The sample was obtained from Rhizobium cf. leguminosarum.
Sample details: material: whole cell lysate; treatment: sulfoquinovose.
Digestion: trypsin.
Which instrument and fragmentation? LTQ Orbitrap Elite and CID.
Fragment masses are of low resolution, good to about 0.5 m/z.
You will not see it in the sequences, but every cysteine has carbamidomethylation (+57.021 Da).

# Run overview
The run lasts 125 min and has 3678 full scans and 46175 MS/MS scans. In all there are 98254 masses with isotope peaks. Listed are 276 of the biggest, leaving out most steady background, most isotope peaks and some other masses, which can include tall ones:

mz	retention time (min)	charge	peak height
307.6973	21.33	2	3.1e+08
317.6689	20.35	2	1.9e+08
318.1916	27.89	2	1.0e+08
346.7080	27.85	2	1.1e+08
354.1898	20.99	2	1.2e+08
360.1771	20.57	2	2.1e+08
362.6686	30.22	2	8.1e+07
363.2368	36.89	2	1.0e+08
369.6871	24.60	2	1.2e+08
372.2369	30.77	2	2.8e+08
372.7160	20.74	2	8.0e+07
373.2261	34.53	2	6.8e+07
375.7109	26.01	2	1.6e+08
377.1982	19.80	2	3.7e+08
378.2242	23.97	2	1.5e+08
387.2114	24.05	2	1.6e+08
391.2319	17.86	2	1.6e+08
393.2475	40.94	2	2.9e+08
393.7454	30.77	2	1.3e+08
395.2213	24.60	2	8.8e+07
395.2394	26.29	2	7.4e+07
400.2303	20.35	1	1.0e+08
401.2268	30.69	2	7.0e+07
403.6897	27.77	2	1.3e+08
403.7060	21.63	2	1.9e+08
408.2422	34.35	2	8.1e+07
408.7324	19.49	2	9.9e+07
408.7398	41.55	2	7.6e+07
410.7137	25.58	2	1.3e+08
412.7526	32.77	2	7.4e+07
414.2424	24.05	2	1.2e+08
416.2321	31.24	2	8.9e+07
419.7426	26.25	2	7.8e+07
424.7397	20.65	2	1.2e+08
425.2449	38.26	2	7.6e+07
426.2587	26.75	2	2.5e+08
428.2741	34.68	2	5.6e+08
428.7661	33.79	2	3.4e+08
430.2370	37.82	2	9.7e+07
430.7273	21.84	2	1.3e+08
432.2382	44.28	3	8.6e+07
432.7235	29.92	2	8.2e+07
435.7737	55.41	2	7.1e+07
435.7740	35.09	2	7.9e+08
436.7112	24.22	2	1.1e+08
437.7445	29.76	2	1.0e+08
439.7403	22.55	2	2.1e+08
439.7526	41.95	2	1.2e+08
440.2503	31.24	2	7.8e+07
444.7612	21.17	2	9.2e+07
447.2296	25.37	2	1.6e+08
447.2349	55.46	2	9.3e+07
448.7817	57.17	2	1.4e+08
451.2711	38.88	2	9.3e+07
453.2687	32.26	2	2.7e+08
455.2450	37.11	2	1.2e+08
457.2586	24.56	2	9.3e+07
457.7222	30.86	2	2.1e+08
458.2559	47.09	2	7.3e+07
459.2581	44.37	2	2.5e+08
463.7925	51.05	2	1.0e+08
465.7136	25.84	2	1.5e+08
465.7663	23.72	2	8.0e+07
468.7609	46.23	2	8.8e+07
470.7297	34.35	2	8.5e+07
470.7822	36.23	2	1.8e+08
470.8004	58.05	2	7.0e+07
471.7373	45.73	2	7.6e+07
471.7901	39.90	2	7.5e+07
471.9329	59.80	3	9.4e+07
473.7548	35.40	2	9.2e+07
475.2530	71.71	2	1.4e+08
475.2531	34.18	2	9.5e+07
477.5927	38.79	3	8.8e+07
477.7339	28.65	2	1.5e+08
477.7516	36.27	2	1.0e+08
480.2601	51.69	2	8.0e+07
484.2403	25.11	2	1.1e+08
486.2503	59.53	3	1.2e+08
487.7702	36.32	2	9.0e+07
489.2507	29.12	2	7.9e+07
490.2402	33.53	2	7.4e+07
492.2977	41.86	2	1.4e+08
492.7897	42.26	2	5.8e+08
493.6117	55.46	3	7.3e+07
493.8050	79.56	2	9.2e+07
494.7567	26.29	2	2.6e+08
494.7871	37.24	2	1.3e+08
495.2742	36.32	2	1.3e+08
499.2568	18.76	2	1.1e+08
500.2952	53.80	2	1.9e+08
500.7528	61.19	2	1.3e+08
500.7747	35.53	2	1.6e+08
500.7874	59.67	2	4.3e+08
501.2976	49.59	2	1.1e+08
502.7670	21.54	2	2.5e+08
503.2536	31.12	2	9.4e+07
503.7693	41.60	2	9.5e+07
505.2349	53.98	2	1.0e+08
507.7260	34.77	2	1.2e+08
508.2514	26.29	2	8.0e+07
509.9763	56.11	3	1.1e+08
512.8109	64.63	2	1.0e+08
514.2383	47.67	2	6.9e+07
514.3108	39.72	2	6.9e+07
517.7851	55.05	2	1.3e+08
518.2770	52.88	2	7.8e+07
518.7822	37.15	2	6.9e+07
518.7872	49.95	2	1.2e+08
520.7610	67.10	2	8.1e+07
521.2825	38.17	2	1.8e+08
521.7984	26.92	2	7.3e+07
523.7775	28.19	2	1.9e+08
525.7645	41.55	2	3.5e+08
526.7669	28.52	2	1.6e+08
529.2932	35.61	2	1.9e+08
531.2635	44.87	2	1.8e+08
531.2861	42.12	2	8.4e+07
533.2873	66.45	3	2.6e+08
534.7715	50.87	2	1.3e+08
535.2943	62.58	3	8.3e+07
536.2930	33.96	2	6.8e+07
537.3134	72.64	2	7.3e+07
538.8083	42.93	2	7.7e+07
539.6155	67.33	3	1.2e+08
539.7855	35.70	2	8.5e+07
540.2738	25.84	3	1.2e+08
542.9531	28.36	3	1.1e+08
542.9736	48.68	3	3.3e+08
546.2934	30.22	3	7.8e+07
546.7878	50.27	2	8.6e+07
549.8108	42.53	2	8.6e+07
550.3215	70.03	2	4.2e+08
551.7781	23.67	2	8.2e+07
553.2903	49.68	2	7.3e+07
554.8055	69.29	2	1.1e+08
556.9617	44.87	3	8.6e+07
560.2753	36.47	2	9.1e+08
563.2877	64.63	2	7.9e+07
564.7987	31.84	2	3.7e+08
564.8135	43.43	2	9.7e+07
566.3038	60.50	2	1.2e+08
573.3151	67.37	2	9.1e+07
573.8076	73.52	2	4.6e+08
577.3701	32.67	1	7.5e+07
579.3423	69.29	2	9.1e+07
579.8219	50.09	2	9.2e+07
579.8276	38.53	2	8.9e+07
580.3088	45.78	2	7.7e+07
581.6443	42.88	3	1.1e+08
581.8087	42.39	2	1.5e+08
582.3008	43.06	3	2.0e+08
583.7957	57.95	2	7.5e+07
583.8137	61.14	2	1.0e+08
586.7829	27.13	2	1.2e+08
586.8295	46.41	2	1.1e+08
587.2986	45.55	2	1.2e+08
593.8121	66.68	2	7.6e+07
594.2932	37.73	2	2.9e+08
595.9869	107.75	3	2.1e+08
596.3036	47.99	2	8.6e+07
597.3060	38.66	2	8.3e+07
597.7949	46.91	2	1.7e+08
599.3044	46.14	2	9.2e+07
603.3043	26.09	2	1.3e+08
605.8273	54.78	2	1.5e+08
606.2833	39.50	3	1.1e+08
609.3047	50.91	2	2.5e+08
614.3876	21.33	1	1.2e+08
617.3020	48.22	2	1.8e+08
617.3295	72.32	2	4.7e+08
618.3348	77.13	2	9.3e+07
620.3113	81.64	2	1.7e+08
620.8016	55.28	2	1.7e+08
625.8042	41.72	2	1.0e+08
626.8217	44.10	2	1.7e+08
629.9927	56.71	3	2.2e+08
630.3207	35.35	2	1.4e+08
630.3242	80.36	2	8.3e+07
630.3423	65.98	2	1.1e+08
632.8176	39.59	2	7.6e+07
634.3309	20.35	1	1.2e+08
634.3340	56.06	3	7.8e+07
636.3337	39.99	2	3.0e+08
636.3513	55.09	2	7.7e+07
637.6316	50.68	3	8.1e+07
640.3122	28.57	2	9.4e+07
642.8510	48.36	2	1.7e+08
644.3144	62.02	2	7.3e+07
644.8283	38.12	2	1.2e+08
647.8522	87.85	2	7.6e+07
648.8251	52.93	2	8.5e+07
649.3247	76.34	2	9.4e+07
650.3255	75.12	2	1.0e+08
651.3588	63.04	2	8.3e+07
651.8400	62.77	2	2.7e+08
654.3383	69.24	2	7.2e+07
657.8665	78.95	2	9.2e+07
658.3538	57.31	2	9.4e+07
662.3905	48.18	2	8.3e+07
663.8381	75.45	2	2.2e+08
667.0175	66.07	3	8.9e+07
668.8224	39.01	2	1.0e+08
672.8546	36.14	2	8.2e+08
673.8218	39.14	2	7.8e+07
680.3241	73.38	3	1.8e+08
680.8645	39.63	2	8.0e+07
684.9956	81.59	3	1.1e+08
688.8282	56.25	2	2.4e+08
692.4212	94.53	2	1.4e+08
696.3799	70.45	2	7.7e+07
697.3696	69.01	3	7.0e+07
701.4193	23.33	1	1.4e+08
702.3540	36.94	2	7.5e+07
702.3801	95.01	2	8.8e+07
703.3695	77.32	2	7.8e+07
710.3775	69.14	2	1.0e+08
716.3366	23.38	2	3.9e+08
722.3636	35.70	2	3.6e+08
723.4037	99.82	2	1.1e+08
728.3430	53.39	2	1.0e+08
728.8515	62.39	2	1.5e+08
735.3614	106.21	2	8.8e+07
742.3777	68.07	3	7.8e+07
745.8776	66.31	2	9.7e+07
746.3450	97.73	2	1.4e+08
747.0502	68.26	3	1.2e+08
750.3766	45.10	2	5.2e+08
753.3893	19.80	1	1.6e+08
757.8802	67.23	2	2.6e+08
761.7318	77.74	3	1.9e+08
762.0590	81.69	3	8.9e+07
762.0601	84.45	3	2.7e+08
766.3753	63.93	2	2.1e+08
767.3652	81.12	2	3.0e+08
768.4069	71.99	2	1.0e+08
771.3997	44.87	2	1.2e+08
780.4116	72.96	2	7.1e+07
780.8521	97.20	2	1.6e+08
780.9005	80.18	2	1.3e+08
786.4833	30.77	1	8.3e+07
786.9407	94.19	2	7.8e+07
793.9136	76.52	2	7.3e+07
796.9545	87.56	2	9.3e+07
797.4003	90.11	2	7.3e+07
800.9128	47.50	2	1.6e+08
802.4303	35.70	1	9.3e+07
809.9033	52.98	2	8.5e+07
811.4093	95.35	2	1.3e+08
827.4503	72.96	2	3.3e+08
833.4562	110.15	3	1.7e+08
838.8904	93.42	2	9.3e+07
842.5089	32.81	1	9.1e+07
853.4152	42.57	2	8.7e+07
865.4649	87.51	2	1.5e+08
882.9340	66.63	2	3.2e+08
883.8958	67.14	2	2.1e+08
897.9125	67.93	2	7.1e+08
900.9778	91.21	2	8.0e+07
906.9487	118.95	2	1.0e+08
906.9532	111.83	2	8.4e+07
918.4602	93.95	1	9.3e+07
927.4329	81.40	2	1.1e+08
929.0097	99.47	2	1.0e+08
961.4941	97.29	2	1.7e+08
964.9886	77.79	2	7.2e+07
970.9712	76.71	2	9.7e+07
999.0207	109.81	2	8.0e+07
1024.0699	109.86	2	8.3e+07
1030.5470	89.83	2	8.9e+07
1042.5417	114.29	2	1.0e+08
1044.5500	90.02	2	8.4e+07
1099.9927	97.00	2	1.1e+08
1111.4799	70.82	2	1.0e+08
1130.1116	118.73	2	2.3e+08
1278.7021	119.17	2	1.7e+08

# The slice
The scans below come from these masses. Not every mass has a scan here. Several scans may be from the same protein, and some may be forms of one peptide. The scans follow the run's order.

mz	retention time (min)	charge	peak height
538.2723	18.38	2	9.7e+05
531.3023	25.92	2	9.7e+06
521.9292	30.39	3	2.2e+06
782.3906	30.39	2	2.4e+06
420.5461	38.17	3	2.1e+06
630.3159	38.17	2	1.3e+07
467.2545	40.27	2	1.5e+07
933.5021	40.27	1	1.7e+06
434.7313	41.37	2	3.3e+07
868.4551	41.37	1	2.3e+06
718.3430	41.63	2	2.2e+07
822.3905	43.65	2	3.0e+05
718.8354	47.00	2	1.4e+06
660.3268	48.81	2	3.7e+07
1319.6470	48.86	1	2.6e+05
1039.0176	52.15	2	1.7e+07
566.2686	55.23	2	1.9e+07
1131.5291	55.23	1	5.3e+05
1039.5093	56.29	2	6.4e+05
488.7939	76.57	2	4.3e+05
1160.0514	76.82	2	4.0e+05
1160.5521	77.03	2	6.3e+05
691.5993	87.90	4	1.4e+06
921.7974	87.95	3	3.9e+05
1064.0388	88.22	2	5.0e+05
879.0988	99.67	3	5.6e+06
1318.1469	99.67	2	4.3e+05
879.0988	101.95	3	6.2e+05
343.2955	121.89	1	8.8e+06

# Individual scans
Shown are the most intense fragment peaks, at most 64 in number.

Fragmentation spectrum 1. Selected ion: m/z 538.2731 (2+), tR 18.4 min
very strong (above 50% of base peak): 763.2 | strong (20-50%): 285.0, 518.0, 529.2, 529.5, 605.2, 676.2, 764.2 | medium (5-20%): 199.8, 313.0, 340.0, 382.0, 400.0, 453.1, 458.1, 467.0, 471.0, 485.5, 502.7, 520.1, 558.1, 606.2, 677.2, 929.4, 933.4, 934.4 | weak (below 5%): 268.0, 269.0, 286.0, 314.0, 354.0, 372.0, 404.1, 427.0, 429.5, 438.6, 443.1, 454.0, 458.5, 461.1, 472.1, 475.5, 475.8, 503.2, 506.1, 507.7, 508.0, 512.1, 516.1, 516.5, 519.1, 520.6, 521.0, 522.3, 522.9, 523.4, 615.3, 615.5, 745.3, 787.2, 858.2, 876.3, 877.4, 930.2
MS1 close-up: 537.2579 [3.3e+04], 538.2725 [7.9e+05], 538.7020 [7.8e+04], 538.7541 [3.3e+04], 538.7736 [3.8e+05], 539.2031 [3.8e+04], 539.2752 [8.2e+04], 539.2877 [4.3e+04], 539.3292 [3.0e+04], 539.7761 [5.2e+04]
Ions assigned: 404.1 is y4; 461.1 is y5; 518.0 is y6; 605.2 is y7; 676.2 is y8; 763.2 is y9; 876.3 is y10; 438.6 is y10++; 933.4 is y11; 467.0 is y11++; 502.7 is y12++; 199.8 is b3; 313.0 is b4; 400.0 is b5; 471.0 is b6; 558.1 is b7; 787.2 is b10; 929.4 is b12; 745.3 is y9-H2O; 458.1 is y11-H2O++; 453.1 is b6-H2O; 285.0 is a4; 372.0 is a5; 529.2 is precursor-H2O++; 454.0 is b6-H2O M+1; 472.1 is b6 M+1; 519.1 is y6 M+1; 606.2 is y7 M+1; 677.2 is y8 M+1; 764.2 is y9 M+1; 930.2 is b12 M+1; 934.4 is y11 M+1
Match: AAGLSASGGDAAK (confidence 99%)

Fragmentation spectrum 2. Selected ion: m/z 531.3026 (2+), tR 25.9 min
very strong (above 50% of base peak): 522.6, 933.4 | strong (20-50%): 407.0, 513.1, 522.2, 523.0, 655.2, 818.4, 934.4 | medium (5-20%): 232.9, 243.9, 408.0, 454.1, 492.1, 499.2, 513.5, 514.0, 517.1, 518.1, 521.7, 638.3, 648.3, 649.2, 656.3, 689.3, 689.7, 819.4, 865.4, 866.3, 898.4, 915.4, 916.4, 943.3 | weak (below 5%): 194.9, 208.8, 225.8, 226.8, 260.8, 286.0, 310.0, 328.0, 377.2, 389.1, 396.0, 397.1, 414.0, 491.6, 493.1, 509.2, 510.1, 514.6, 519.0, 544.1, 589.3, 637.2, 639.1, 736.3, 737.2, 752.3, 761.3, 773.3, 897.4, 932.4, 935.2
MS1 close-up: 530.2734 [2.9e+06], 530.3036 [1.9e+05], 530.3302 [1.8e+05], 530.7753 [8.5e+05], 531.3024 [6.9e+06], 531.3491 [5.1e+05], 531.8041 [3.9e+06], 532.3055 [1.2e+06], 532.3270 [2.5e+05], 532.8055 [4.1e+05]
Ions assigned: 310.0 is y2; 407.0 is y3; 648.3 is y5; 761.3 is y6; 818.4 is y7; 933.4 is y8; 655.2 is b6; 752.3 is b7; 915.4 is b8; 389.1 is y3-H2O; 517.1 is y4-H2O; 518.1 is y4-NH3; 397.1 is b4-NH3; 509.2 is b5-H2O; 637.2 is b6-H2O; 638.3 is b6-NH3; 897.4 is b8-H2O; 898.4 is b8-NH3; 499.2 is a5; 522.6 is precursor-H2O++; 523.0 is precursor-NH3++; 408.0 is y3 M+1; 519.0 is y4-NH3 M+1; 639.1 is b6-NH3 M+1; 656.3 is b6 M+1; 819.4 is y7 M+1; 934.4 is y8 M+1
Match: KDGLIQPYK (confidence 99%)

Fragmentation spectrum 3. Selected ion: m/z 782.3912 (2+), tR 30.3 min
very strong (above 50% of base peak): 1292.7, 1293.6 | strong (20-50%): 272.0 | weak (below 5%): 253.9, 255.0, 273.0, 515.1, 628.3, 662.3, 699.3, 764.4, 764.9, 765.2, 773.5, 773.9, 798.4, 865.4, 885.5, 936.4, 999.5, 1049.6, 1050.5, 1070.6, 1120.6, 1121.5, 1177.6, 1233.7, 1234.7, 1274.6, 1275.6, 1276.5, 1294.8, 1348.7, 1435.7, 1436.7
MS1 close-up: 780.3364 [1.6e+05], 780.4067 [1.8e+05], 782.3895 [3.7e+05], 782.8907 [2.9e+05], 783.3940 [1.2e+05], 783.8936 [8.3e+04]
Ions assigned: 272.0 is y2; 628.3 is y6; 699.3 is y7; 999.5 is y10; 1070.6 is y11; 1233.7 is y12; 1435.7 is y14; 865.4 is b8; 1049.6 is b10; 1120.6 is b11; 1177.6 is b12; 1292.7 is b13; 1274.6 is b13-H2O; 1275.6 is b13-NH3; 1050.5 is b10 M+1; 1121.5 is b11 M+1; 1234.7 is y12 M+1; 1276.5 is b13-NH3 M+1; 1293.6 is b13 M+1; 1436.7 is y14 M+1
Match: KSDYANSVALAGDPR (confidence 99%)

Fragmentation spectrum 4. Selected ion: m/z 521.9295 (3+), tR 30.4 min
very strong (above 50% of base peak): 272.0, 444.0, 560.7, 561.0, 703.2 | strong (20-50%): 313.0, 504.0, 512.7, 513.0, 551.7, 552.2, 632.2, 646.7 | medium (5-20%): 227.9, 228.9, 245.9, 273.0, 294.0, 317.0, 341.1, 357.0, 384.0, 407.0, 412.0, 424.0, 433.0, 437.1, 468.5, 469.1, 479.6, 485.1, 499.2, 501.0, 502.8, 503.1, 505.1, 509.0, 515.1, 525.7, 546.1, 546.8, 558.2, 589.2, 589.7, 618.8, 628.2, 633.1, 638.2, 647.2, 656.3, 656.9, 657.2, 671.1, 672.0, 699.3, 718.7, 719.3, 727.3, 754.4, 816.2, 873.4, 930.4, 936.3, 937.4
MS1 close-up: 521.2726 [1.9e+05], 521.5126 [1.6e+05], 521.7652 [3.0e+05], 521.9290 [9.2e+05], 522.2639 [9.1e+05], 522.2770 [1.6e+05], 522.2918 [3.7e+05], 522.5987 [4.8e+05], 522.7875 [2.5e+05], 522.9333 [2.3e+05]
The same neutral mass as scan 3, in a different charge state and at about the same time. Recurring here: scan 3's y2, y6 and y7.
Ions assigned: 272.0 is y2; 444.0 is y4; 515.1 is y5; 628.2 is y6; 699.3 is y7; 718.7 is y14++; 384.0 is b7++; 433.0 is b8++; 936.3 is b9; 468.5 is b9++; 560.7 is b11++; 589.2 is b12++; 646.7 is b13++; 313.0 is b3-H2O; 551.7 is b11-H2O++; 937.4 is b9 M+1
Match: KSDYANSVALAGDPR (confidence 99%)

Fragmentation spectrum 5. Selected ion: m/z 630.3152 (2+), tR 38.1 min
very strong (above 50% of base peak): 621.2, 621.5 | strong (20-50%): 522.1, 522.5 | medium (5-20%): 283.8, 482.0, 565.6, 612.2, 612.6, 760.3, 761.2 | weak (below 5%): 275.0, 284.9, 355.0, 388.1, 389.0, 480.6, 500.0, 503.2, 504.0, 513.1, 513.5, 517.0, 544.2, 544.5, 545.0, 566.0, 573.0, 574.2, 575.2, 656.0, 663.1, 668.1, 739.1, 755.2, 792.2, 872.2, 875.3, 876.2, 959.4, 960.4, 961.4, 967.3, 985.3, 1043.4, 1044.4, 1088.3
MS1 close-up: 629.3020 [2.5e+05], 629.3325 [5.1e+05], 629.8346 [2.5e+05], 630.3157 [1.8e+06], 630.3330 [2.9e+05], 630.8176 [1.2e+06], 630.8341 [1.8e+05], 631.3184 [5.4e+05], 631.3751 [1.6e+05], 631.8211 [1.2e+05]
Ions assigned: 388.1 is y3; 503.2 is y4; 574.2 is y5; 760.3 is y6; 875.3 is y7; 1043.4 is y9; 522.1 is y9++; 565.6 is y10++; 872.2 is b8; 985.3 is b9; 513.1 is y9-H2O++; 482.0 is b5-H2O; 621.2 is precursor-H2O++; 389.0 is y3 M+1; 575.2 is y5 M+1; 761.2 is y6 M+1; 1044.4 is y9 M+1
Match: ESPADWADLKK (confidence 99%)

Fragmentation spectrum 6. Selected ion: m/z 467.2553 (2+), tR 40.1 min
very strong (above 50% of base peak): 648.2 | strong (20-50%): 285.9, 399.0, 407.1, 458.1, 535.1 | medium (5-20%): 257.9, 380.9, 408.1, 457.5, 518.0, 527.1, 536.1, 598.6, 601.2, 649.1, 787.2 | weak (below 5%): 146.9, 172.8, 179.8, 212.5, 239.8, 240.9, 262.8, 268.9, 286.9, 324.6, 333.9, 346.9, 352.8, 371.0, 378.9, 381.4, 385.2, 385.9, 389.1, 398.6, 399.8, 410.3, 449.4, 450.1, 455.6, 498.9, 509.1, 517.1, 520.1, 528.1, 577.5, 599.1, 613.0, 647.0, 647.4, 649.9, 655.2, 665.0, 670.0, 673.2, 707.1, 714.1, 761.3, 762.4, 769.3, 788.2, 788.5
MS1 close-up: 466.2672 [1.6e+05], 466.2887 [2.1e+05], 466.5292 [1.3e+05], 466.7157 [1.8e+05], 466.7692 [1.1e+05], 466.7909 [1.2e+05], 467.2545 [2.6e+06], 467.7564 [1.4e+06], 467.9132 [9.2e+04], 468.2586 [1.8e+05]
Compared with scan 2, the neutral mass is about 128.09 Da lighter. Recurring here: that scan's y3, y5 and y6. Moved by the same mass: that scan's b6 to 527.1 (b5 here), b8 to 787.2 (b7 here).
Ions assigned: 146.9 is y1; 407.1 is y3; 535.1 is y4; 648.2 is y5; 761.3 is y6; 172.8 is b2; 285.9 is b3; 399.0 is b4; 527.1 is b5; 787.2 is b7; 517.1 is y4-H2O; 518.0 is y4-NH3; 509.1 is b5-H2O; 257.9 is a3; 371.0 is a4; 380.9 is b4-H2O or y6++; 458.1 is precursor-H2O++; 399.8 is b4 M+1; 408.1 is y3 M+1; 528.1 is b5 M+1; 536.1 is y4 M+1; 649.1 is y5 M+1; 788.2 is b7 M+1
Match: DGLIQPYK (confidence 99%)

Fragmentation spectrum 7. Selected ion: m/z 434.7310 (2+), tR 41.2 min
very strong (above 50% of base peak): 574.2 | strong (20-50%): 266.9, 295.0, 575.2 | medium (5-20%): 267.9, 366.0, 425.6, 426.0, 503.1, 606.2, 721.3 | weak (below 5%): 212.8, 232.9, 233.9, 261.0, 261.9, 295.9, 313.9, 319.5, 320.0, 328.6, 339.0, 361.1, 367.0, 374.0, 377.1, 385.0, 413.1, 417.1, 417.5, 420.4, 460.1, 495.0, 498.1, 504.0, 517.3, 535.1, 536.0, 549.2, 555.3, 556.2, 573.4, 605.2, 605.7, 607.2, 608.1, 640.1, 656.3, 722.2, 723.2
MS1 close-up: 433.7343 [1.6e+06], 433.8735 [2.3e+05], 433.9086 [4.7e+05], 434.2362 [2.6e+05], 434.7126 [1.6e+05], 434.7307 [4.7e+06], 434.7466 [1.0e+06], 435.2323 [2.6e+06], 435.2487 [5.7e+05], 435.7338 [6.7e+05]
Ions assigned: 261.0 is y2; 374.0 is y3; 503.1 is y4; 574.2 is y5; 721.3 is y6; 361.1 is y6++; 295.0 is b2; 366.0 is b3; 495.0 is b4; 722.2 is b6; 266.9 is a2; 425.6 is precursor-H2O++; 367.0 is b3 M+1; 504.0 is y4 M+1; 575.2 is y5 M+1; 723.2 is b6 M+1
Match: FFAELNK (confidence 99%)

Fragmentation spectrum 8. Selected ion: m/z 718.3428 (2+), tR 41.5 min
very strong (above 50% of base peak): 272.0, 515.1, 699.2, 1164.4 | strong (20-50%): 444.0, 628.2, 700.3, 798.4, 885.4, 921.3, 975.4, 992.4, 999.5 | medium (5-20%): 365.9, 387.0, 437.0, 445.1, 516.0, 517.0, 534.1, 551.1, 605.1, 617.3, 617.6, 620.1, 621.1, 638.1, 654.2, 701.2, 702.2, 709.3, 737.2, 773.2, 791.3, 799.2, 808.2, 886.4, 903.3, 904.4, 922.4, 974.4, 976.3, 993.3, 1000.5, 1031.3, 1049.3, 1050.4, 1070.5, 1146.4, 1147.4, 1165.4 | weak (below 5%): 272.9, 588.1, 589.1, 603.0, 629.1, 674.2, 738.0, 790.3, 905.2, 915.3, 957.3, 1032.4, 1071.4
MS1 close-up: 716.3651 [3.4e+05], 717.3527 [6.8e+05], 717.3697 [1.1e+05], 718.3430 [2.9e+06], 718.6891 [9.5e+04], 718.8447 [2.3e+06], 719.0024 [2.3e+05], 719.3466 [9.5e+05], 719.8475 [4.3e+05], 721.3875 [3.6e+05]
Compared with scan 4, the neutral mass is about 128.10 Da lighter. Shared peaks include that scan's y2, y4, y5, y6 and y7. Shifted by that mass: scan 4's b9 to 808.2 (b8 here).
Ions assigned: 272.0 is y2; 387.0 is y3; 444.0 is y4; 515.1 is y5; 628.2 is y6; 699.2 is y7; 798.4 is y8; 885.4 is y9; 999.5 is y10; 1070.5 is y11; 617.3 is y12++; 365.9 is b3; 437.0 is b4; 551.1 is b5; 638.1 is b6; 737.2 is b7; 808.2 is b8; 921.3 is b9; 992.4 is b10; 1049.3 is b11; 1164.4 is b12; 534.1 is b5-NH3; 620.1 is b6-H2O; 621.1 is b6-NH3; 790.3 is b8-H2O; 791.3 is b8-NH3; 903.3 is b9-H2O; 904.4 is b9-NH3; 974.4 is b10-H2O; 975.4 is b10-NH3; 1031.3 is b11-H2O; 1146.4 is b12-H2O; 445.1 is y4 M+1; 516.0 is y5 M+1; 629.1 is y6 M+1; 700.3 is y7 M+1; 738.0 is b7 M+1; 799.2 is y8 M+1; 886.4 is y9 M+1; 905.2 is b9-NH3 M+1; 922.4 is b9 M+1; 976.3 is b10-NH3 M+1; 993.3 is b10 M+1; 1000.5 is y10 M+1; 1050.4 is b11 M+1; 1071.4 is y11 M+1; 1165.4 is b12 M+1
Match: SDYANSVALAGDPR (confidence 99%)

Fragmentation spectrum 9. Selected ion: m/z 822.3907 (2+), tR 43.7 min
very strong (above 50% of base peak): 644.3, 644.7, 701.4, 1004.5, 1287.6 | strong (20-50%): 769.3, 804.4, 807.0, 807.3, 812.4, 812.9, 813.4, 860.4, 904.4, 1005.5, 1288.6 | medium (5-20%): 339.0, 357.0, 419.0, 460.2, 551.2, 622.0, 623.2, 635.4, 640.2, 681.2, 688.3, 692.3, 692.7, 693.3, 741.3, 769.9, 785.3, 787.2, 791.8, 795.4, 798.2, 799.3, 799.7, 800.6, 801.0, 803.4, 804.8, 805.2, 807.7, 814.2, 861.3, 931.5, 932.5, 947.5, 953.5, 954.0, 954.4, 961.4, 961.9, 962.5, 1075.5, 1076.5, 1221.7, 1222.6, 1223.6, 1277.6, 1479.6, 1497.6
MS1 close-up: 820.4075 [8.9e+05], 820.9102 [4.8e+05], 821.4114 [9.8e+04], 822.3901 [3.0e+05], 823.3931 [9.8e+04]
Ions assigned: 460.2 is y4; 688.3 is y6; 803.4 is y7; 860.4 is y8; 947.5 is y9; 1004.5 is y10; 1075.5 is y11; 1287.6 is y13; 644.3 is y13++; 701.4 is y14++; 357.0 is b3; 640.2 is b6; 1497.6 is b15; 785.3 is y7-H2O; 339.0 is b3-H2O; 551.2 is b5-H2O; 623.2 is b6-NH3; 1479.6 is b15-H2O; 861.3 is y8 M+1; 1005.5 is y10 M+1; 1076.5 is y11 M+1; 1288.6 is y13 M+1
Match: ELNPDAGSGDEVEAIK (confidence 99%)

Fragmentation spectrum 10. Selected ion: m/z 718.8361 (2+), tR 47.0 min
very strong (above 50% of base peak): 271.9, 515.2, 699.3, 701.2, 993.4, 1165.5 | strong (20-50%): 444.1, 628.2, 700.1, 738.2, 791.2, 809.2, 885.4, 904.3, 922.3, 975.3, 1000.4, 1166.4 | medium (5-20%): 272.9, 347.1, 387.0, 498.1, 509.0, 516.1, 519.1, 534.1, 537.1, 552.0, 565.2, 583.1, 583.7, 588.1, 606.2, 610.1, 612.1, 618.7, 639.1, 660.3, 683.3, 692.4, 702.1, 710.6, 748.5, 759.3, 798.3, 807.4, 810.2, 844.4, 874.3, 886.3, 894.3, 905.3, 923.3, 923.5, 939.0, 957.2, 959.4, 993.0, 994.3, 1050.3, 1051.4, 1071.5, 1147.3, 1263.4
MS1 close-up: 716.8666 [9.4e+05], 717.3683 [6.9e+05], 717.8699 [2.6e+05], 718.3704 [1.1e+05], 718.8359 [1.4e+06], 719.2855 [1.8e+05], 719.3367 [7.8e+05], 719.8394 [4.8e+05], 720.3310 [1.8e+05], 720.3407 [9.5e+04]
Relative to scan 8, this peptide measures about 0.99 Da heavier. Recurring here: scan 8's y2, y3, y4, y5, y6, y7, y8 and y9.
Ions assigned: 271.9 is y2; 387.0 is y3; 444.1 is y4; 515.2 is y5; 628.2 is y6; 699.3 is y7; 798.3 is y8; 885.4 is y9; 1000.4 is y10; 1071.5 is y11; 552.0 is b5; 639.1 is b6; 738.2 is b7; 809.2 is b8; 922.3 is b9; 993.4 is b10; 1050.3 is b11; 1165.5 is b12; 498.1 is y5-NH3; 610.1 is y6-H2O; 534.1 is b5-H2O; 791.2 is b8-H2O; 904.3 is b9-H2O; 975.3 is b10-H2O; 894.3 is a9; 516.1 is y5 M+1; 700.1 is y7 M+1; 810.2 is b8 M+1; 886.3 is y9 M+1; 923.3 is b9 M+1; 994.3 is b10 M+1; 1166.4 is b12 M+1
Match: SDYAN[Deamidated]SVALAGDPR (confidence 99%)

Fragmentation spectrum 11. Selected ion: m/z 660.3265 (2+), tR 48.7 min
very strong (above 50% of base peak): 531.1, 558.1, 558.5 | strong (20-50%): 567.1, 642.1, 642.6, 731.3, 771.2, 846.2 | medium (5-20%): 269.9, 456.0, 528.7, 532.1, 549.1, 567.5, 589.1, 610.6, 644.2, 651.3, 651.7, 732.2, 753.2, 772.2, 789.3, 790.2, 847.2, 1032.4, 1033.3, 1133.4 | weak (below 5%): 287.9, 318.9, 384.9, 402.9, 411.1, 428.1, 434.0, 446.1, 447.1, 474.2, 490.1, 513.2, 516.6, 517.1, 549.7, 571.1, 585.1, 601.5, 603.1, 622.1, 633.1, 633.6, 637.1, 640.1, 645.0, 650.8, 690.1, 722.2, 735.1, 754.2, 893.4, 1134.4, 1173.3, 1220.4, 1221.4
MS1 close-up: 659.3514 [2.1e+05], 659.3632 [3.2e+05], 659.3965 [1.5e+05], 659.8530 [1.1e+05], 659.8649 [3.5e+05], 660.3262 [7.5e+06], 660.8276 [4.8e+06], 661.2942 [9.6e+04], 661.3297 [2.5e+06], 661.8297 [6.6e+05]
Ions assigned: 318.9 is y3; 434.0 is y4; 531.1 is y5; 644.2 is y6; 731.3 is y7; 846.2 is y8; 1032.4 is y9; 516.6 is y9++; 1133.4 is y10; 567.1 is y10++; 1220.4 is y11; 610.6 is y11++; 287.9 is b3; 474.2 is b4; 589.1 is b5; 789.3 is b7; 1173.3 is b11; 513.2 is y5-H2O; 558.1 is y10-H2O++; 456.0 is b4-H2O; 571.1 is b5-H2O; 771.2 is b7-H2O; 446.1 is a4; 651.3 is precursor-H2O++; 532.1 is y5 M+1; 645.0 is y6 M+1; 732.2 is y7 M+1; 772.2 is b7-H2O M+1; 790.2 is b7 M+1; 847.2 is y8 M+1; 1033.3 is y9 M+1; 1134.4 is y10 M+1
Match: VSTWDSIPDTAK (confidence 99%)

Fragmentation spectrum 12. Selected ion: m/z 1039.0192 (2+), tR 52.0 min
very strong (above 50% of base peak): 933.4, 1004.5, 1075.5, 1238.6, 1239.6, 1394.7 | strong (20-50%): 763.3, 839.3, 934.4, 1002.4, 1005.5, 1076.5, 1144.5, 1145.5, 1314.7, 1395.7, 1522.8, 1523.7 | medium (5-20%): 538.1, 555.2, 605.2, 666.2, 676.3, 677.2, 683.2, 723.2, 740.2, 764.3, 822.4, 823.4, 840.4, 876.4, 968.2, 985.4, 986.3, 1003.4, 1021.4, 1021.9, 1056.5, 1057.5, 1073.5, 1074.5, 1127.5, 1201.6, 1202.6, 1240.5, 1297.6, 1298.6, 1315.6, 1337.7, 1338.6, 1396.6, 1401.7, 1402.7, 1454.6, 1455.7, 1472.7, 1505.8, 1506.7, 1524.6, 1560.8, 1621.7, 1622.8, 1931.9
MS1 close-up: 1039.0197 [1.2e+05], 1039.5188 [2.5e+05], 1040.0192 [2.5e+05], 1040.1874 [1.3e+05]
Compared with scan 1, this peptide measures about 1001.49 Da heavier. Recurring here: scan 1's y7, y8, y9, y10 and y11. Shifted by that mass, divided by the ion's charge: that scan's b3 to 1201.6 (b13 here), b4 to 1314.7 (b14 here), b5 to 1401.7 (b15 here), b6 to 1472.7 (b16 here), y11++ to 968.2 (y21++ here).
Ions assigned: 605.2 is y7; 676.3 is y8; 763.3 is y9; 876.4 is y10; 933.4 is y11; 1004.5 is y12; 1075.5 is y13; 1238.6 is y14; 1337.7 is y15; 1394.7 is y16; 1522.8 is y17; 1621.7 is y18; 968.2 is y21++; 555.2 is b6; 683.2 is b7; 740.2 is b8; 839.3 is b9; 1002.4 is b10; 1073.5 is b11; 1144.5 is b12; 1201.6 is b13; 1314.7 is b14; 1401.7 is b15; 1472.7 is b16; 1057.5 is y13-H2O; 666.2 is b7-NH3; 723.2 is b8-NH3; 822.4 is b9-NH3; 985.4 is b10-NH3; 1056.5 is b11-NH3; 1127.5 is b12-NH3; 1297.6 is b14-NH3; 1454.6 is b16-H2O; 1455.7 is b16-NH3; 538.1 is b6-NH3 or y13++; 677.2 is y8 M+1; 764.3 is y9 M+1; 823.4 is b9-NH3 M+1; 840.4 is b9 M+1; 934.4 is y11 M+1; 986.3 is b10-NH3 M+1; 1003.4 is b10 M+1; 1005.5 is y12 M+1; 1076.5 is y13 M+1; 1145.5 is b12 M+1; 1202.6 is b13 M+1; 1239.6 is y14 M+1; 1298.6 is b14-NH3 M+1; 1315.6 is b14 M+1; 1338.6 is y15 M+1; 1395.7 is y16 M+1; 1402.7 is b15 M+1; 1523.7 is y17 M+1; 1622.8 is y18 M+1
Match: AANQAVQGVYAAGLSASGGDAAK (confidence 99%)

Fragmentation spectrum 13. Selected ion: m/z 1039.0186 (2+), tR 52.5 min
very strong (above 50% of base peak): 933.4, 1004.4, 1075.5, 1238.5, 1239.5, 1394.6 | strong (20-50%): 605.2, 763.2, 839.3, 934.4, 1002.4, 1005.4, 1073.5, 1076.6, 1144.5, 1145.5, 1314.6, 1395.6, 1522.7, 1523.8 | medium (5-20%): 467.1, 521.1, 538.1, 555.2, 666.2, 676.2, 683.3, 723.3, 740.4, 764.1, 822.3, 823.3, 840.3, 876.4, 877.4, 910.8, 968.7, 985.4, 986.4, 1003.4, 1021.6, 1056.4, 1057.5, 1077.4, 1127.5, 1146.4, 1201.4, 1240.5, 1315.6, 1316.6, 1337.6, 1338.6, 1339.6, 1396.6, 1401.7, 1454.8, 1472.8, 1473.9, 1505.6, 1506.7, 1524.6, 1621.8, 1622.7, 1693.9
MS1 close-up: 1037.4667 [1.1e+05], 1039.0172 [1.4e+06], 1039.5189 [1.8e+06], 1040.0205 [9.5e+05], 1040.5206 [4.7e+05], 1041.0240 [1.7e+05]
The same precursor as scan 12. Recurring here: that scan's y11, y12, y13, y14, y15, y16, y17 and y18.
Ions assigned: 605.2 is y7; 676.2 is y8; 763.2 is y9; 876.4 is y10; 933.4 is y11; 467.1 is y11++; 1004.4 is y12; 1075.5 is y13; 1238.5 is y14; 1337.6 is y15; 1394.6 is y16; 1522.7 is y17; 1621.8 is y18; 910.8 is y20++; 555.2 is b6; 683.3 is b7; 740.4 is b8; 839.3 is b9; 1002.4 is b10; 1073.5 is b11; 1144.5 is b12; 1201.4 is b13; 1314.6 is b14; 1401.7 is b15; 1472.8 is b16; 1505.6 is y17-NH3; 666.2 is b7-NH3; 723.3 is b8-NH3; 822.3 is b9-NH3; 985.4 is b10-NH3; 1056.4 is b11-NH3; 1127.5 is b12-NH3; 1454.8 is b16-H2O; 538.1 is b6-NH3 or y13++; 764.1 is y9 M+1; 823.3 is b9-NH3 M+1; 840.3 is b9 M+1; 877.4 is y10 M+1; 934.4 is y11 M+1; 1005.4 is y12 M+1; 1076.6 is y13 M+1; 1145.5 is b12 M+1; 1239.5 is y14 M+1; 1315.6 is b14 M+1; 1338.6 is y15 M+1; 1395.6 is y16 M+1; 1506.7 is y17-NH3 M+1; 1523.8 is y17 M+1; 1622.7 is y18 M+1
Match: AANQAVQGVYAAGLSASGGDAAK (confidence 99%)

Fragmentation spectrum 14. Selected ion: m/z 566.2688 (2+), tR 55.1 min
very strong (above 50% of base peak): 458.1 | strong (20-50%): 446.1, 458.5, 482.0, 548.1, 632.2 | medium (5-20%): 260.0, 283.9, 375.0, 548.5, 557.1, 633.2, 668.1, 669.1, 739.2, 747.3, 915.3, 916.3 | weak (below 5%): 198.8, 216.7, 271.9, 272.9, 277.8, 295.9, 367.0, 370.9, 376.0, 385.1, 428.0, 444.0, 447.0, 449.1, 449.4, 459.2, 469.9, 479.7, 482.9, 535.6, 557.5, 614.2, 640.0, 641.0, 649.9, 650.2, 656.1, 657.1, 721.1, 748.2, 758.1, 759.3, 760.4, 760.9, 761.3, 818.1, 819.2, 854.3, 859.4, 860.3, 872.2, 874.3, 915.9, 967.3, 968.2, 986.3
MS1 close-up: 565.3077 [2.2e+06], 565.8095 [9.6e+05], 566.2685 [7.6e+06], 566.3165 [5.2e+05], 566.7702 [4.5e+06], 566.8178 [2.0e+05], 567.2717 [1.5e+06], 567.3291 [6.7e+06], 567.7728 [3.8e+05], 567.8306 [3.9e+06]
Relative to scan 5, this peptide measures about 128.09 Da lighter. The peaks in common include that scan's b8. Moved by the same mass: scan 5's y3 to 260.0 (y2 here), y4 to 375.0 (y3 here), y5 to 446.1 (y4 here), y6 to 632.2 (y5 here), y7 to 747.3 (y6 here).
Ions assigned: 260.0 is y2; 375.0 is y3; 446.1 is y4; 632.2 is y5; 747.3 is y6; 915.3 is y8; 458.1 is y8++; 872.2 is b8; 449.1 is y8-H2O++; 295.9 is b3-H2O; 367.0 is b4-H2O; 482.0 is b5-H2O; 668.1 is b6-H2O; 739.2 is b7-H2O; 854.3 is b8-H2O; 967.3 is b9-H2O; 557.1 is precursor-H2O++; 376.0 is y3 M+1; 447.0 is y4 M+1; 482.9 is b5-H2O M+1; 633.2 is y5 M+1; 669.1 is b6-H2O M+1; 748.2 is y6 M+1; 968.2 is b9-H2O M+1
Match: ESPADWADLK (confidence 99%)

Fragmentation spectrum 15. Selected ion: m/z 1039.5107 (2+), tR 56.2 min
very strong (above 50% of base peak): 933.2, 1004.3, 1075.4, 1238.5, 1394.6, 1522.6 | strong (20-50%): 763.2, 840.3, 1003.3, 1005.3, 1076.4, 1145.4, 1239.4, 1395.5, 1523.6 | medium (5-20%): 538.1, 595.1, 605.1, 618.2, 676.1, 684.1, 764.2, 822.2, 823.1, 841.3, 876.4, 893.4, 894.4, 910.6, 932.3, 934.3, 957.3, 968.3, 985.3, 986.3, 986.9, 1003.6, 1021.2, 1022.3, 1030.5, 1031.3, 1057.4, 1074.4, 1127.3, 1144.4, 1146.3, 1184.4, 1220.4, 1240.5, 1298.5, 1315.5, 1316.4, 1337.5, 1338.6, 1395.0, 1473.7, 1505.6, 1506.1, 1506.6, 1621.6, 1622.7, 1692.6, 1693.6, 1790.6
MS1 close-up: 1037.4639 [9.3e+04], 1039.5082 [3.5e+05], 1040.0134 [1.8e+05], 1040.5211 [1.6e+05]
Relative to scan 12, the neutral mass is about 0.98 Da heavier. The peaks in common include that scan's y12, y13, y14, y15, y16, y17, y18 and y21++.
Ions assigned: 605.1 is y7; 676.1 is y8; 763.2 is y9; 876.4 is y10; 933.2 is y11; 1004.3 is y12; 1075.4 is y13; 1238.5 is y14; 1337.5 is y15; 1394.6 is y16; 1522.6 is y17; 1621.6 is y18; 1692.6 is y19; 968.3 is y21++; 684.1 is b7; 840.3 is b9; 1003.3 is b10; 1074.4 is b11; 1145.4 is b12; 1315.5 is b14; 1473.7 is b16; 1220.4 is y14-H2O; 1505.6 is y17-NH3; 822.2 is b9-H2O; 985.3 is b10-H2O; 1127.3 is b12-H2O; 1184.4 is b13-H2O; 1298.5 is b14-NH3; 1030.5 is precursor-H2O++; 764.2 is y9 M+1; 841.3 is b9 M+1; 934.3 is y11 M+1; 1005.3 is y12 M+1; 1076.4 is y13 M+1; 1146.3 is b12 M+1; 1239.4 is y14 M+1; 1316.4 is b14 M+1; 1338.6 is y15 M+1; 1523.6 is y17 M+1; 1622.7 is y18 M+1; 1693.6 is y19 M+1
Match: AAN[Deamidated]QAVQGVYAAGLSASGGDAAK (confidence 75%); AANQ[Deamidated]AVQGVYAAGLSASGGDAAK (confidence 10%); AANQAVQ[Deamidated]GVYAAGLSASGGDAAK (confidence 10%)

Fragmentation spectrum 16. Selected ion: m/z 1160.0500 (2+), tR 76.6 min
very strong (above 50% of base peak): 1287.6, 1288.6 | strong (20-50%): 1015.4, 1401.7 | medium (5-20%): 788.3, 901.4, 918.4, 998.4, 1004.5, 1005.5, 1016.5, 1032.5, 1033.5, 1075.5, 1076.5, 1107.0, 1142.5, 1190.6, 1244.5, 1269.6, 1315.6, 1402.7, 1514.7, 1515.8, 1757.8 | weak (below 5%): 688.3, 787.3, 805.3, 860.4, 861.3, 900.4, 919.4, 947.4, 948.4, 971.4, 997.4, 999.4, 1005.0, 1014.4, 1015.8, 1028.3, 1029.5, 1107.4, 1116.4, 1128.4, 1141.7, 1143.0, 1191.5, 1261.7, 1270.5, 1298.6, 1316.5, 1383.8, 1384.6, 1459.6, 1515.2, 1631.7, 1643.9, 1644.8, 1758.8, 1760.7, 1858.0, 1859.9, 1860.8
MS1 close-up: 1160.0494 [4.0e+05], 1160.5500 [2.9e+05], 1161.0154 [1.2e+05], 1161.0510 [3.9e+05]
Compared with scan 9, the neutral mass is about 675.32 Da heavier. Shared peaks include that scan's y6, y8, y9, y10, y11 and y13. Moved by the same mass: scan 9's b3 to 1032.5 (b9 here), b6 to 1315.6 (b12 here).
Ions assigned: 688.3 is y6; 860.4 is y8; 947.4 is y9; 1004.5 is y10; 1075.5 is y11; 1190.6 is y12; 1287.6 is y13; 1401.7 is y14; 1514.7 is y15; 1643.9 is y16; 1757.8 is y17; 805.3 is b7; 918.4 is b8; 1032.5 is b9; 1244.5 is b11; 1315.6 is b12; 1459.6 is b14; 1631.7 is b16; 1760.7 is b17; 1859.9 is b18; 1269.6 is y13-H2O; 1384.6 is y14-NH3; 787.3 is b7-H2O; 788.3 is b7-NH3; 900.4 is b8-H2O; 901.4 is b8-NH3; 1014.4 is b9-H2O; 1015.4 is b9-NH3; 1298.6 is b12-NH3; 861.3 is y8 M+1; 919.4 is b8 M+1; 948.4 is y9 M+1; 1033.5 is b9 M+1; 1076.5 is y11 M+1; 1191.5 is y12 M+1; 1288.6 is y13 M+1; 1316.5 is b12 M+1; 1402.7 is y14 M+1; 1644.8 is y16 M+1; 1758.8 is y17 M+1; 1860.8 is b18 M+1
Match: YGLEVNELNPDAGSGDEVEAIK (confidence 99%)

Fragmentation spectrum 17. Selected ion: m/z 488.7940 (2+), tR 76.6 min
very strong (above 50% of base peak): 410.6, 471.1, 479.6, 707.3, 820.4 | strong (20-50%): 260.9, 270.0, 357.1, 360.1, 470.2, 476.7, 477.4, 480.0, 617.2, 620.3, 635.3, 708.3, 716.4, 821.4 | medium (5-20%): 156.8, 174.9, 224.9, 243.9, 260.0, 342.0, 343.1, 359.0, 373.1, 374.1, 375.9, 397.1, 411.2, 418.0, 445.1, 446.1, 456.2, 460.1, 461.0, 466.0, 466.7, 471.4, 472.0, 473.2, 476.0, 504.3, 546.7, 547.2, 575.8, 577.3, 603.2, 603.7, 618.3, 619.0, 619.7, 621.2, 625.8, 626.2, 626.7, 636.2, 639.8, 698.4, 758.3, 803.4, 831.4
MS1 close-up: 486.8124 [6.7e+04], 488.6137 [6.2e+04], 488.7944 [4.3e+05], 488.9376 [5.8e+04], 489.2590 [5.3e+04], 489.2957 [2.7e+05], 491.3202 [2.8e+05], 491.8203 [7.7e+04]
Ions assigned: 260.9 is y2; 360.1 is y3; 473.2 is y4; 620.3 is y5; 707.3 is y6; 820.4 is y7; 410.6 is y7++; 156.8 is b2; 270.0 is b3; 357.1 is b4; 504.3 is b5; 617.2 is b6; 716.4 is b7; 456.2 is y4-NH3; 603.2 is y5-NH3; 479.6 is precursor-H2O++; 618.3 is b6 M+1; 621.2 is y5 M+1; 708.3 is y6 M+1; 821.4 is y7 M+1
Match: GVLSFLVNK (confidence 99%)

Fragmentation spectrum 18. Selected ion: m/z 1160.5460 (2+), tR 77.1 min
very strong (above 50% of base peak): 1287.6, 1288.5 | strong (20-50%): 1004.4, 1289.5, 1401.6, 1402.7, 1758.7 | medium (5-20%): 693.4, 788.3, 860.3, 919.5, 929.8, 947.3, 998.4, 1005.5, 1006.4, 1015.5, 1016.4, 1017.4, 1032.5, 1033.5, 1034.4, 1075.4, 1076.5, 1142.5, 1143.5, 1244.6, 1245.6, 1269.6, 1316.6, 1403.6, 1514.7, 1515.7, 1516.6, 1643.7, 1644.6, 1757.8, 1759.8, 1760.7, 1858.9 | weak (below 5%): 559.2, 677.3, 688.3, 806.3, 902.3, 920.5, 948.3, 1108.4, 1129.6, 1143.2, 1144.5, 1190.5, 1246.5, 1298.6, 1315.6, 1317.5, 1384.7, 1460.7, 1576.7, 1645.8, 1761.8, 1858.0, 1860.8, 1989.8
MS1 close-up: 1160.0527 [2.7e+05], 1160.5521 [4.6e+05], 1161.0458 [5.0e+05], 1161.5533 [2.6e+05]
Against scan 16, this peptide measures about 0.99 Da heavier. Recurring here: scan 16's y9, y10, y11, y12, y13, y14, y15 and y16.
Ions assigned: 559.2 is y5; 688.3 is y6; 860.3 is y8; 947.3 is y9; 1004.4 is y10; 1075.4 is y11; 1190.5 is y12; 1287.6 is y13; 1401.6 is y14; 1514.7 is y15; 1643.7 is y16; 1758.7 is y17; 1858.0 is y18; 677.3 is b6; 806.3 is b7; 919.5 is b8; 1033.5 is b9; 1245.6 is b11; 1316.6 is b12; 1460.7 is b14; 1860.8 is b18; 1989.8 is b19; 1269.6 is y13-H2O; 788.3 is b7-H2O; 902.3 is b8-NH3; 1015.5 is b9-H2O; 1016.4 is b9-NH3; 1298.6 is b12-H2O; 920.5 is b8 M+1; 948.3 is y9 M+1; 1017.4 is b9-NH3 M+1; 1034.4 is b9 M+1; 1246.5 is b11 M+1; 1288.5 is y13 M+1; 1317.5 is b12 M+1; 1402.7 is y14 M+1; 1515.7 is y15 M+1; 1644.6 is y16 M+1; 1759.8 is y17 M+1; 1858.9 is y18 M+1
Match: YGLEVN[Deamidated]ELNPDAGSGDEVEAIK (confidence 95%)

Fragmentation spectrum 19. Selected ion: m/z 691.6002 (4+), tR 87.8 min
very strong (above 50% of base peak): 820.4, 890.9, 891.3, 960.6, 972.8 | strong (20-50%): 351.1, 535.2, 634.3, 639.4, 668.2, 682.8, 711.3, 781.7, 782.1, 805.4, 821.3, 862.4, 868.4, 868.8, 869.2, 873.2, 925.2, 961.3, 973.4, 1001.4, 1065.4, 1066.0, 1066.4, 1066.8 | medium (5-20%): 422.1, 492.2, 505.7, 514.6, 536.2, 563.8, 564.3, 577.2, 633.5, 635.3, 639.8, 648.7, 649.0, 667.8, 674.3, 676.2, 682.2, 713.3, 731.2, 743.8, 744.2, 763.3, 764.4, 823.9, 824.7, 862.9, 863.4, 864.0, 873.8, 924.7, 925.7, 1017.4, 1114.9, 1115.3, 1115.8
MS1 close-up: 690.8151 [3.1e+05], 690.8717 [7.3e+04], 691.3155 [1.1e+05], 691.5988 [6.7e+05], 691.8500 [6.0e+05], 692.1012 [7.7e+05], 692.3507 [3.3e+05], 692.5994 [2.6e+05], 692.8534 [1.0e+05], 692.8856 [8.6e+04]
Ions assigned: 351.1 is y3; 422.1 is y4; 535.2 is y5; 634.3 is y6; 763.3 is y7; 820.4 is y8; 868.4 is y15++; 925.2 is y16++; 960.6 is y17++; 731.2 is b7; 782.1 is b14++; 862.4 is b15++; 891.3 is b16++; 972.8 is b17++; 1066.0 is b19++; 1114.9 is b20++; 713.3 is b7-H2O; 536.2 is y5 M+1; 635.3 is y6 M+1; 821.3 is y8 M+1
Match: KEGTLTTIALPHDWCGYGEVIAGFK (confidence 99%)

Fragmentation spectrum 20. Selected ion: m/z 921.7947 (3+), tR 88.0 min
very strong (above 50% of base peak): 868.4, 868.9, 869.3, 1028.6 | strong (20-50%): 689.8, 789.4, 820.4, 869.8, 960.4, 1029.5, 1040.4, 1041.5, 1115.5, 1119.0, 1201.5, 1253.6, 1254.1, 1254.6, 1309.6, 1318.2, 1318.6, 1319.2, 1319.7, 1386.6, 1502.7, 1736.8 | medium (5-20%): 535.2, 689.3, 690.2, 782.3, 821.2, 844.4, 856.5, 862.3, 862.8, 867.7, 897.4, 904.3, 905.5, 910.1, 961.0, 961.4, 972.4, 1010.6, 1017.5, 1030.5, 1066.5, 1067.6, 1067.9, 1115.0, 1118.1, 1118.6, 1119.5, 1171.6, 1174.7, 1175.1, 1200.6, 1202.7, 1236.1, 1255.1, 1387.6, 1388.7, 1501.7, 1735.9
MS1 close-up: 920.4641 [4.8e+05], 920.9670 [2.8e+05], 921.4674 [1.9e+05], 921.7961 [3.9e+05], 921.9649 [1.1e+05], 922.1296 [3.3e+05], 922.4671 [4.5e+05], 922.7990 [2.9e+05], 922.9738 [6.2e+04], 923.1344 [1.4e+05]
The same neutral mass as scan 19, in a different charge state and at about the same time. Shared peaks include that scan's b14++, b15++, b17++, y5, y8, y15++ and y17++.
Ions assigned: 535.2 is y5; 820.4 is y8; 1040.4 is y10; 1200.6 is y11; 1386.6 is y12; 1501.7 is y13; 1735.9 is y15; 868.4 is y15++; 960.4 is y17++; 1067.9 is y19++; 1118.1 is y20++; 1175.1 is y21++; 1254.1 is y23++; 1318.2 is y24++; 844.4 is b8; 1028.6 is b10; 689.8 is b13++; 782.3 is b14++; 862.3 is b15++; 972.4 is b17++; 1115.5 is b20++; 1171.6 is b21++; 897.4 is b9-H2O; 1010.6 is b10-H2O; 1029.5 is b10 M+1; 1041.5 is y10 M+1; 1387.6 is y12 M+1; 1736.8 is y15 M+1
Match: KEGTLTTIALPHDWCGYGEVIAGFK (confidence 99%)

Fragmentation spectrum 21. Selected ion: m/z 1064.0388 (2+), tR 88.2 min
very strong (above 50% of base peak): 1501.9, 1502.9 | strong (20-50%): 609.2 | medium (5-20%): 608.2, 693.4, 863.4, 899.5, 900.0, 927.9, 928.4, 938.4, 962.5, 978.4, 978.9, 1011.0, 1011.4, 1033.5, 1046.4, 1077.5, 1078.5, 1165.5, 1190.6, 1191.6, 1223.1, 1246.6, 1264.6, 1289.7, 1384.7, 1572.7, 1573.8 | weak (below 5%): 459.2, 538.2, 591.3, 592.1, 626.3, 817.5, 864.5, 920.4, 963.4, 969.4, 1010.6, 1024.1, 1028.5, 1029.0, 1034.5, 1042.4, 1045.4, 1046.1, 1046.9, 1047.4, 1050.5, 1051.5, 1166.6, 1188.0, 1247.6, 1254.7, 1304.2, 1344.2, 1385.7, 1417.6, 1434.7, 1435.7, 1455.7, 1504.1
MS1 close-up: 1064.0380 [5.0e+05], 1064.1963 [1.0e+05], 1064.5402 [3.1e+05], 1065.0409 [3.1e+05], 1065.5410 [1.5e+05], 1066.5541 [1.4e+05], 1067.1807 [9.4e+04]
Ions assigned: 459.2 is y5; 693.4 is y7; 863.4 is y9; 962.5 is y10; 1077.5 is y11; 1190.6 is y12; 1289.7 is y13; 1501.9 is y15; 1572.7 is y16; 899.5 is y18++; 927.9 is y19++; 978.9 is y20++; 626.3 is b7; 1050.5 is b11; 1165.5 is b12; 1264.6 is b13; 1434.7 is b15; 538.2 is b6-NH3; 608.2 is b7-H2O; 609.2 is b7-NH3; 920.4 is b10-NH3; 1033.5 is b11-NH3; 1246.6 is b13-H2O; 1417.6 is b15-NH3; 864.5 is y9 M+1; 963.4 is y10 M+1; 1034.5 is b11-NH3 M+1; 1078.5 is y11 M+1; 1166.6 is b12 M+1; 1191.6 is y12 M+1; 1435.7 is b15 M+1; 1502.9 is y15 M+1; 1573.8 is y16 M+1
Match: GNTGPQAPDVIDVGLSFGPSAK (confidence 99%)

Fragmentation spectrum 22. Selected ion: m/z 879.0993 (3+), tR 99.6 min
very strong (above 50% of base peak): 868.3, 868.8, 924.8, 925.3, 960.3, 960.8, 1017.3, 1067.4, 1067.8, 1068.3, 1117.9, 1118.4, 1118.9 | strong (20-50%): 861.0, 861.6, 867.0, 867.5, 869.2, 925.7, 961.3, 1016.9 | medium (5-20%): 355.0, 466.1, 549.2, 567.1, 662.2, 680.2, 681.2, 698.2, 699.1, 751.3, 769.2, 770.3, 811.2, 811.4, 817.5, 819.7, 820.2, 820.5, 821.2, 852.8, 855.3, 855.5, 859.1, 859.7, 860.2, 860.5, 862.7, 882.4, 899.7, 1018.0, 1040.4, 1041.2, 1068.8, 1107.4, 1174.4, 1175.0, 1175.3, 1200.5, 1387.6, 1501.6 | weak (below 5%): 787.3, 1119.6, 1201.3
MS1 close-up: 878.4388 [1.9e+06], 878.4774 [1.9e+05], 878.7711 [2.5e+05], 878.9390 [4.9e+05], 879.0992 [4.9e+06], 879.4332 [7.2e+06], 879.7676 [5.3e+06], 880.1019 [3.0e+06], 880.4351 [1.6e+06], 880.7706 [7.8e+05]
Against scan 20, the neutral mass is about 128.09 Da lighter. Recurring here: scan 20's y10, y11, y13, y15++, y17++, y19++, y20++ and y21++.
Ions assigned: 1040.4 is y10; 1200.5 is y11; 1501.6 is y13; 751.3 is y13++; 819.7 is y14++; 868.8 is y15++; 925.3 is y16++; 960.8 is y17++; 1017.3 is y18++; 1067.8 is y19++; 1117.9 is y20++; 1175.0 is y21++; 787.3 is b8; 698.2 is b7-H2O; 882.4 is b9-H2O; 699.1 is b7-H2O M+1
Match: EGTLTTIALPHDWCGYGEVIAGFK (confidence 99%)

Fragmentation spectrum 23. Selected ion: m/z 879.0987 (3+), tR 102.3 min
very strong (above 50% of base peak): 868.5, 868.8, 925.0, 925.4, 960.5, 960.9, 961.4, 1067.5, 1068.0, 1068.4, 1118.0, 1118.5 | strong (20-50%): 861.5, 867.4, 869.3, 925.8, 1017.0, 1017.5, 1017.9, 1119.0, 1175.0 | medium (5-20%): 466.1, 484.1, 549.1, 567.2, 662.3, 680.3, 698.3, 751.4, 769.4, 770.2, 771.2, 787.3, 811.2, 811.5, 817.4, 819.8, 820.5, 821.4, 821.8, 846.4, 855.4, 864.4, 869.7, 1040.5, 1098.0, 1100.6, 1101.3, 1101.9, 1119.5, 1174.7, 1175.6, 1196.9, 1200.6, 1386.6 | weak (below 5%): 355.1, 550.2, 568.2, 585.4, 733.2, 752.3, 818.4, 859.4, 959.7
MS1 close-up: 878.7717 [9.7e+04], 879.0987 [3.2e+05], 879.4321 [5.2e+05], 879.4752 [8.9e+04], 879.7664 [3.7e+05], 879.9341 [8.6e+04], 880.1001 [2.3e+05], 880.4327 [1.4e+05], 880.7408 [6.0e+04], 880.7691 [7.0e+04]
Same precursor as scan 22, but 3 min later. Recurring here: that scan's y14++, y15++, y16++, y17++, y18++, y19++, y20++ and y21++.
Ions assigned: 820.5 is y8; 1040.5 is y10; 1200.6 is y11; 1386.6 is y12; 751.4 is y13++; 819.8 is y14++; 868.8 is y15++; 925.4 is y16++; 960.9 is y17++; 1017.5 is y18++; 1068.0 is y19++; 1118.0 is y20++; 1175.0 is y21++; 817.4 is y22+++; 787.3 is b8; 859.4 is y15-H2O++; 484.1 is b5-H2O; 585.4 is b6-H2O; 698.3 is b7-H2O; 769.4 is b8-H2O; 770.2 is b8-H2O M+1
Match: EGTLTTIALPHDWCGYGEVIAGFK (confidence 99%)

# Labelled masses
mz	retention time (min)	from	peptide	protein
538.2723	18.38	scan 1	AAGLSASGGDAAK	ABC transporter substrate-binding protein (A0A7Y2W633)
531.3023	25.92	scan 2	KDGLIQPYK	ABC transporter substrate-binding protein (A0A7Y2W633)
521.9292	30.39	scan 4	KSDYANSVALAGDPR	ABC transporter substrate-binding protein (A0A7Y2W633)
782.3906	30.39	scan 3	KSDYANSVALAGDPR	ABC transporter substrate-binding protein (A0A7Y2W633)
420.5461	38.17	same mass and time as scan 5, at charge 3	ESPADWADLKK	ABC transporter substrate-binding protein (A0A7Y2W633)
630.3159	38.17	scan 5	ESPADWADLKK	ABC transporter substrate-binding protein (A0A7Y2W633)
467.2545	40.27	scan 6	DGLIQPYK	ABC transporter substrate-binding protein (A0A7Y2W633)
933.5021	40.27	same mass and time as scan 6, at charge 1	DGLIQPYK	ABC transporter substrate-binding protein (A0A7Y2W633)
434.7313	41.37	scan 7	FFAELNK	ABC transporter substrate-binding protein (A0A7Y2W633)
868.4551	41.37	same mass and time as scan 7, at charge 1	FFAELNK	ABC transporter substrate-binding protein (A0A7Y2W633)
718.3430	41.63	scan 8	SDYANSVALAGDPR	ABC transporter substrate-binding protein (A0A7Y2W633)
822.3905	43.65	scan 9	ELNPDAGSGDEVEAIK	ABC transporter substrate-binding protein (A0A7Y2W633)
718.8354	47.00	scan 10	SDYAN[Deamidated]SVALAGDPR	ABC transporter substrate-binding protein (A0A7Y2W633)
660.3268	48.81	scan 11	VSTWDSIPDTAK	ABC transporter substrate-binding protein (A0A7Y2W633)
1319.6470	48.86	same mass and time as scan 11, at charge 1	VSTWDSIPDTAK	ABC transporter substrate-binding protein (A0A7Y2W633)
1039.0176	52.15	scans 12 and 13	AANQAVQGVYAAGLSASGGDAAK	ABC transporter substrate-binding protein (A0A7Y2W633)
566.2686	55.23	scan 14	ESPADWADLK	ABC transporter substrate-binding protein (A0A7Y2W633)
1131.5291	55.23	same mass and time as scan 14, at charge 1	ESPADWADLK	ABC transporter substrate-binding protein (A0A7Y2W633)
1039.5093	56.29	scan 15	AAN[Deamidated]QAVQGVYAAGLSASGGDAAK (site uncertain)	ABC transporter substrate-binding protein (A0A7Y2W633)
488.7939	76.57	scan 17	GVLSFLVNK	ABC transporter substrate-binding protein (A0A7Y2W633)
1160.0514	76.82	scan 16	YGLEVNELNPDAGSGDEVEAIK	ABC transporter substrate-binding protein (A0A7Y2W633)
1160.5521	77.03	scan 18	YGLEVN[Deamidated]ELNPDAGSGDEVEAIK	ABC transporter substrate-binding protein (A0A7Y2W633)
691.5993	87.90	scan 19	KEGTLTTIALPHDWCGYGEVIAGFK	ABC transporter substrate-binding protein (A0A7Y2W633)
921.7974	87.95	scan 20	KEGTLTTIALPHDWCGYGEVIAGFK	ABC transporter substrate-binding protein (A0A7Y2W633)
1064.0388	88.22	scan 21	GNTGPQAPDVIDVGLSFGPSAK	ABC transporter substrate-binding protein (A0A7Y2W633)
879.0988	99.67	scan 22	EGTLTTIALPHDWCGYGEVIAGFK	ABC transporter substrate-binding protein (A0A7Y2W633)
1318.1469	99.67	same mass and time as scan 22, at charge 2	EGTLTTIALPHDWCGYGEVIAGFK	ABC transporter substrate-binding protein (A0A7Y2W633)
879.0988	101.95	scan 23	EGTLTTIALPHDWCGYGEVIAGFK	ABC transporter substrate-binding protein (A0A7Y2W633)
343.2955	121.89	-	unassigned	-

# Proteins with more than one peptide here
- Scans 1, 2, 3, 4, 5, 6, 7, 8, 9, 10, 11, 12, 13, 14, 15, 16, 17, 18, 19, 20, 21, 22 and 23: 16 peptides of ABC transporter substrate-binding protein (HLI17_16340, A0A7Y2W633, Rhizobium laguerreae). These scans cover residues 37-61, 64-85, 89-131, 143-151, 156-203 and 211-217 of its 367 residues.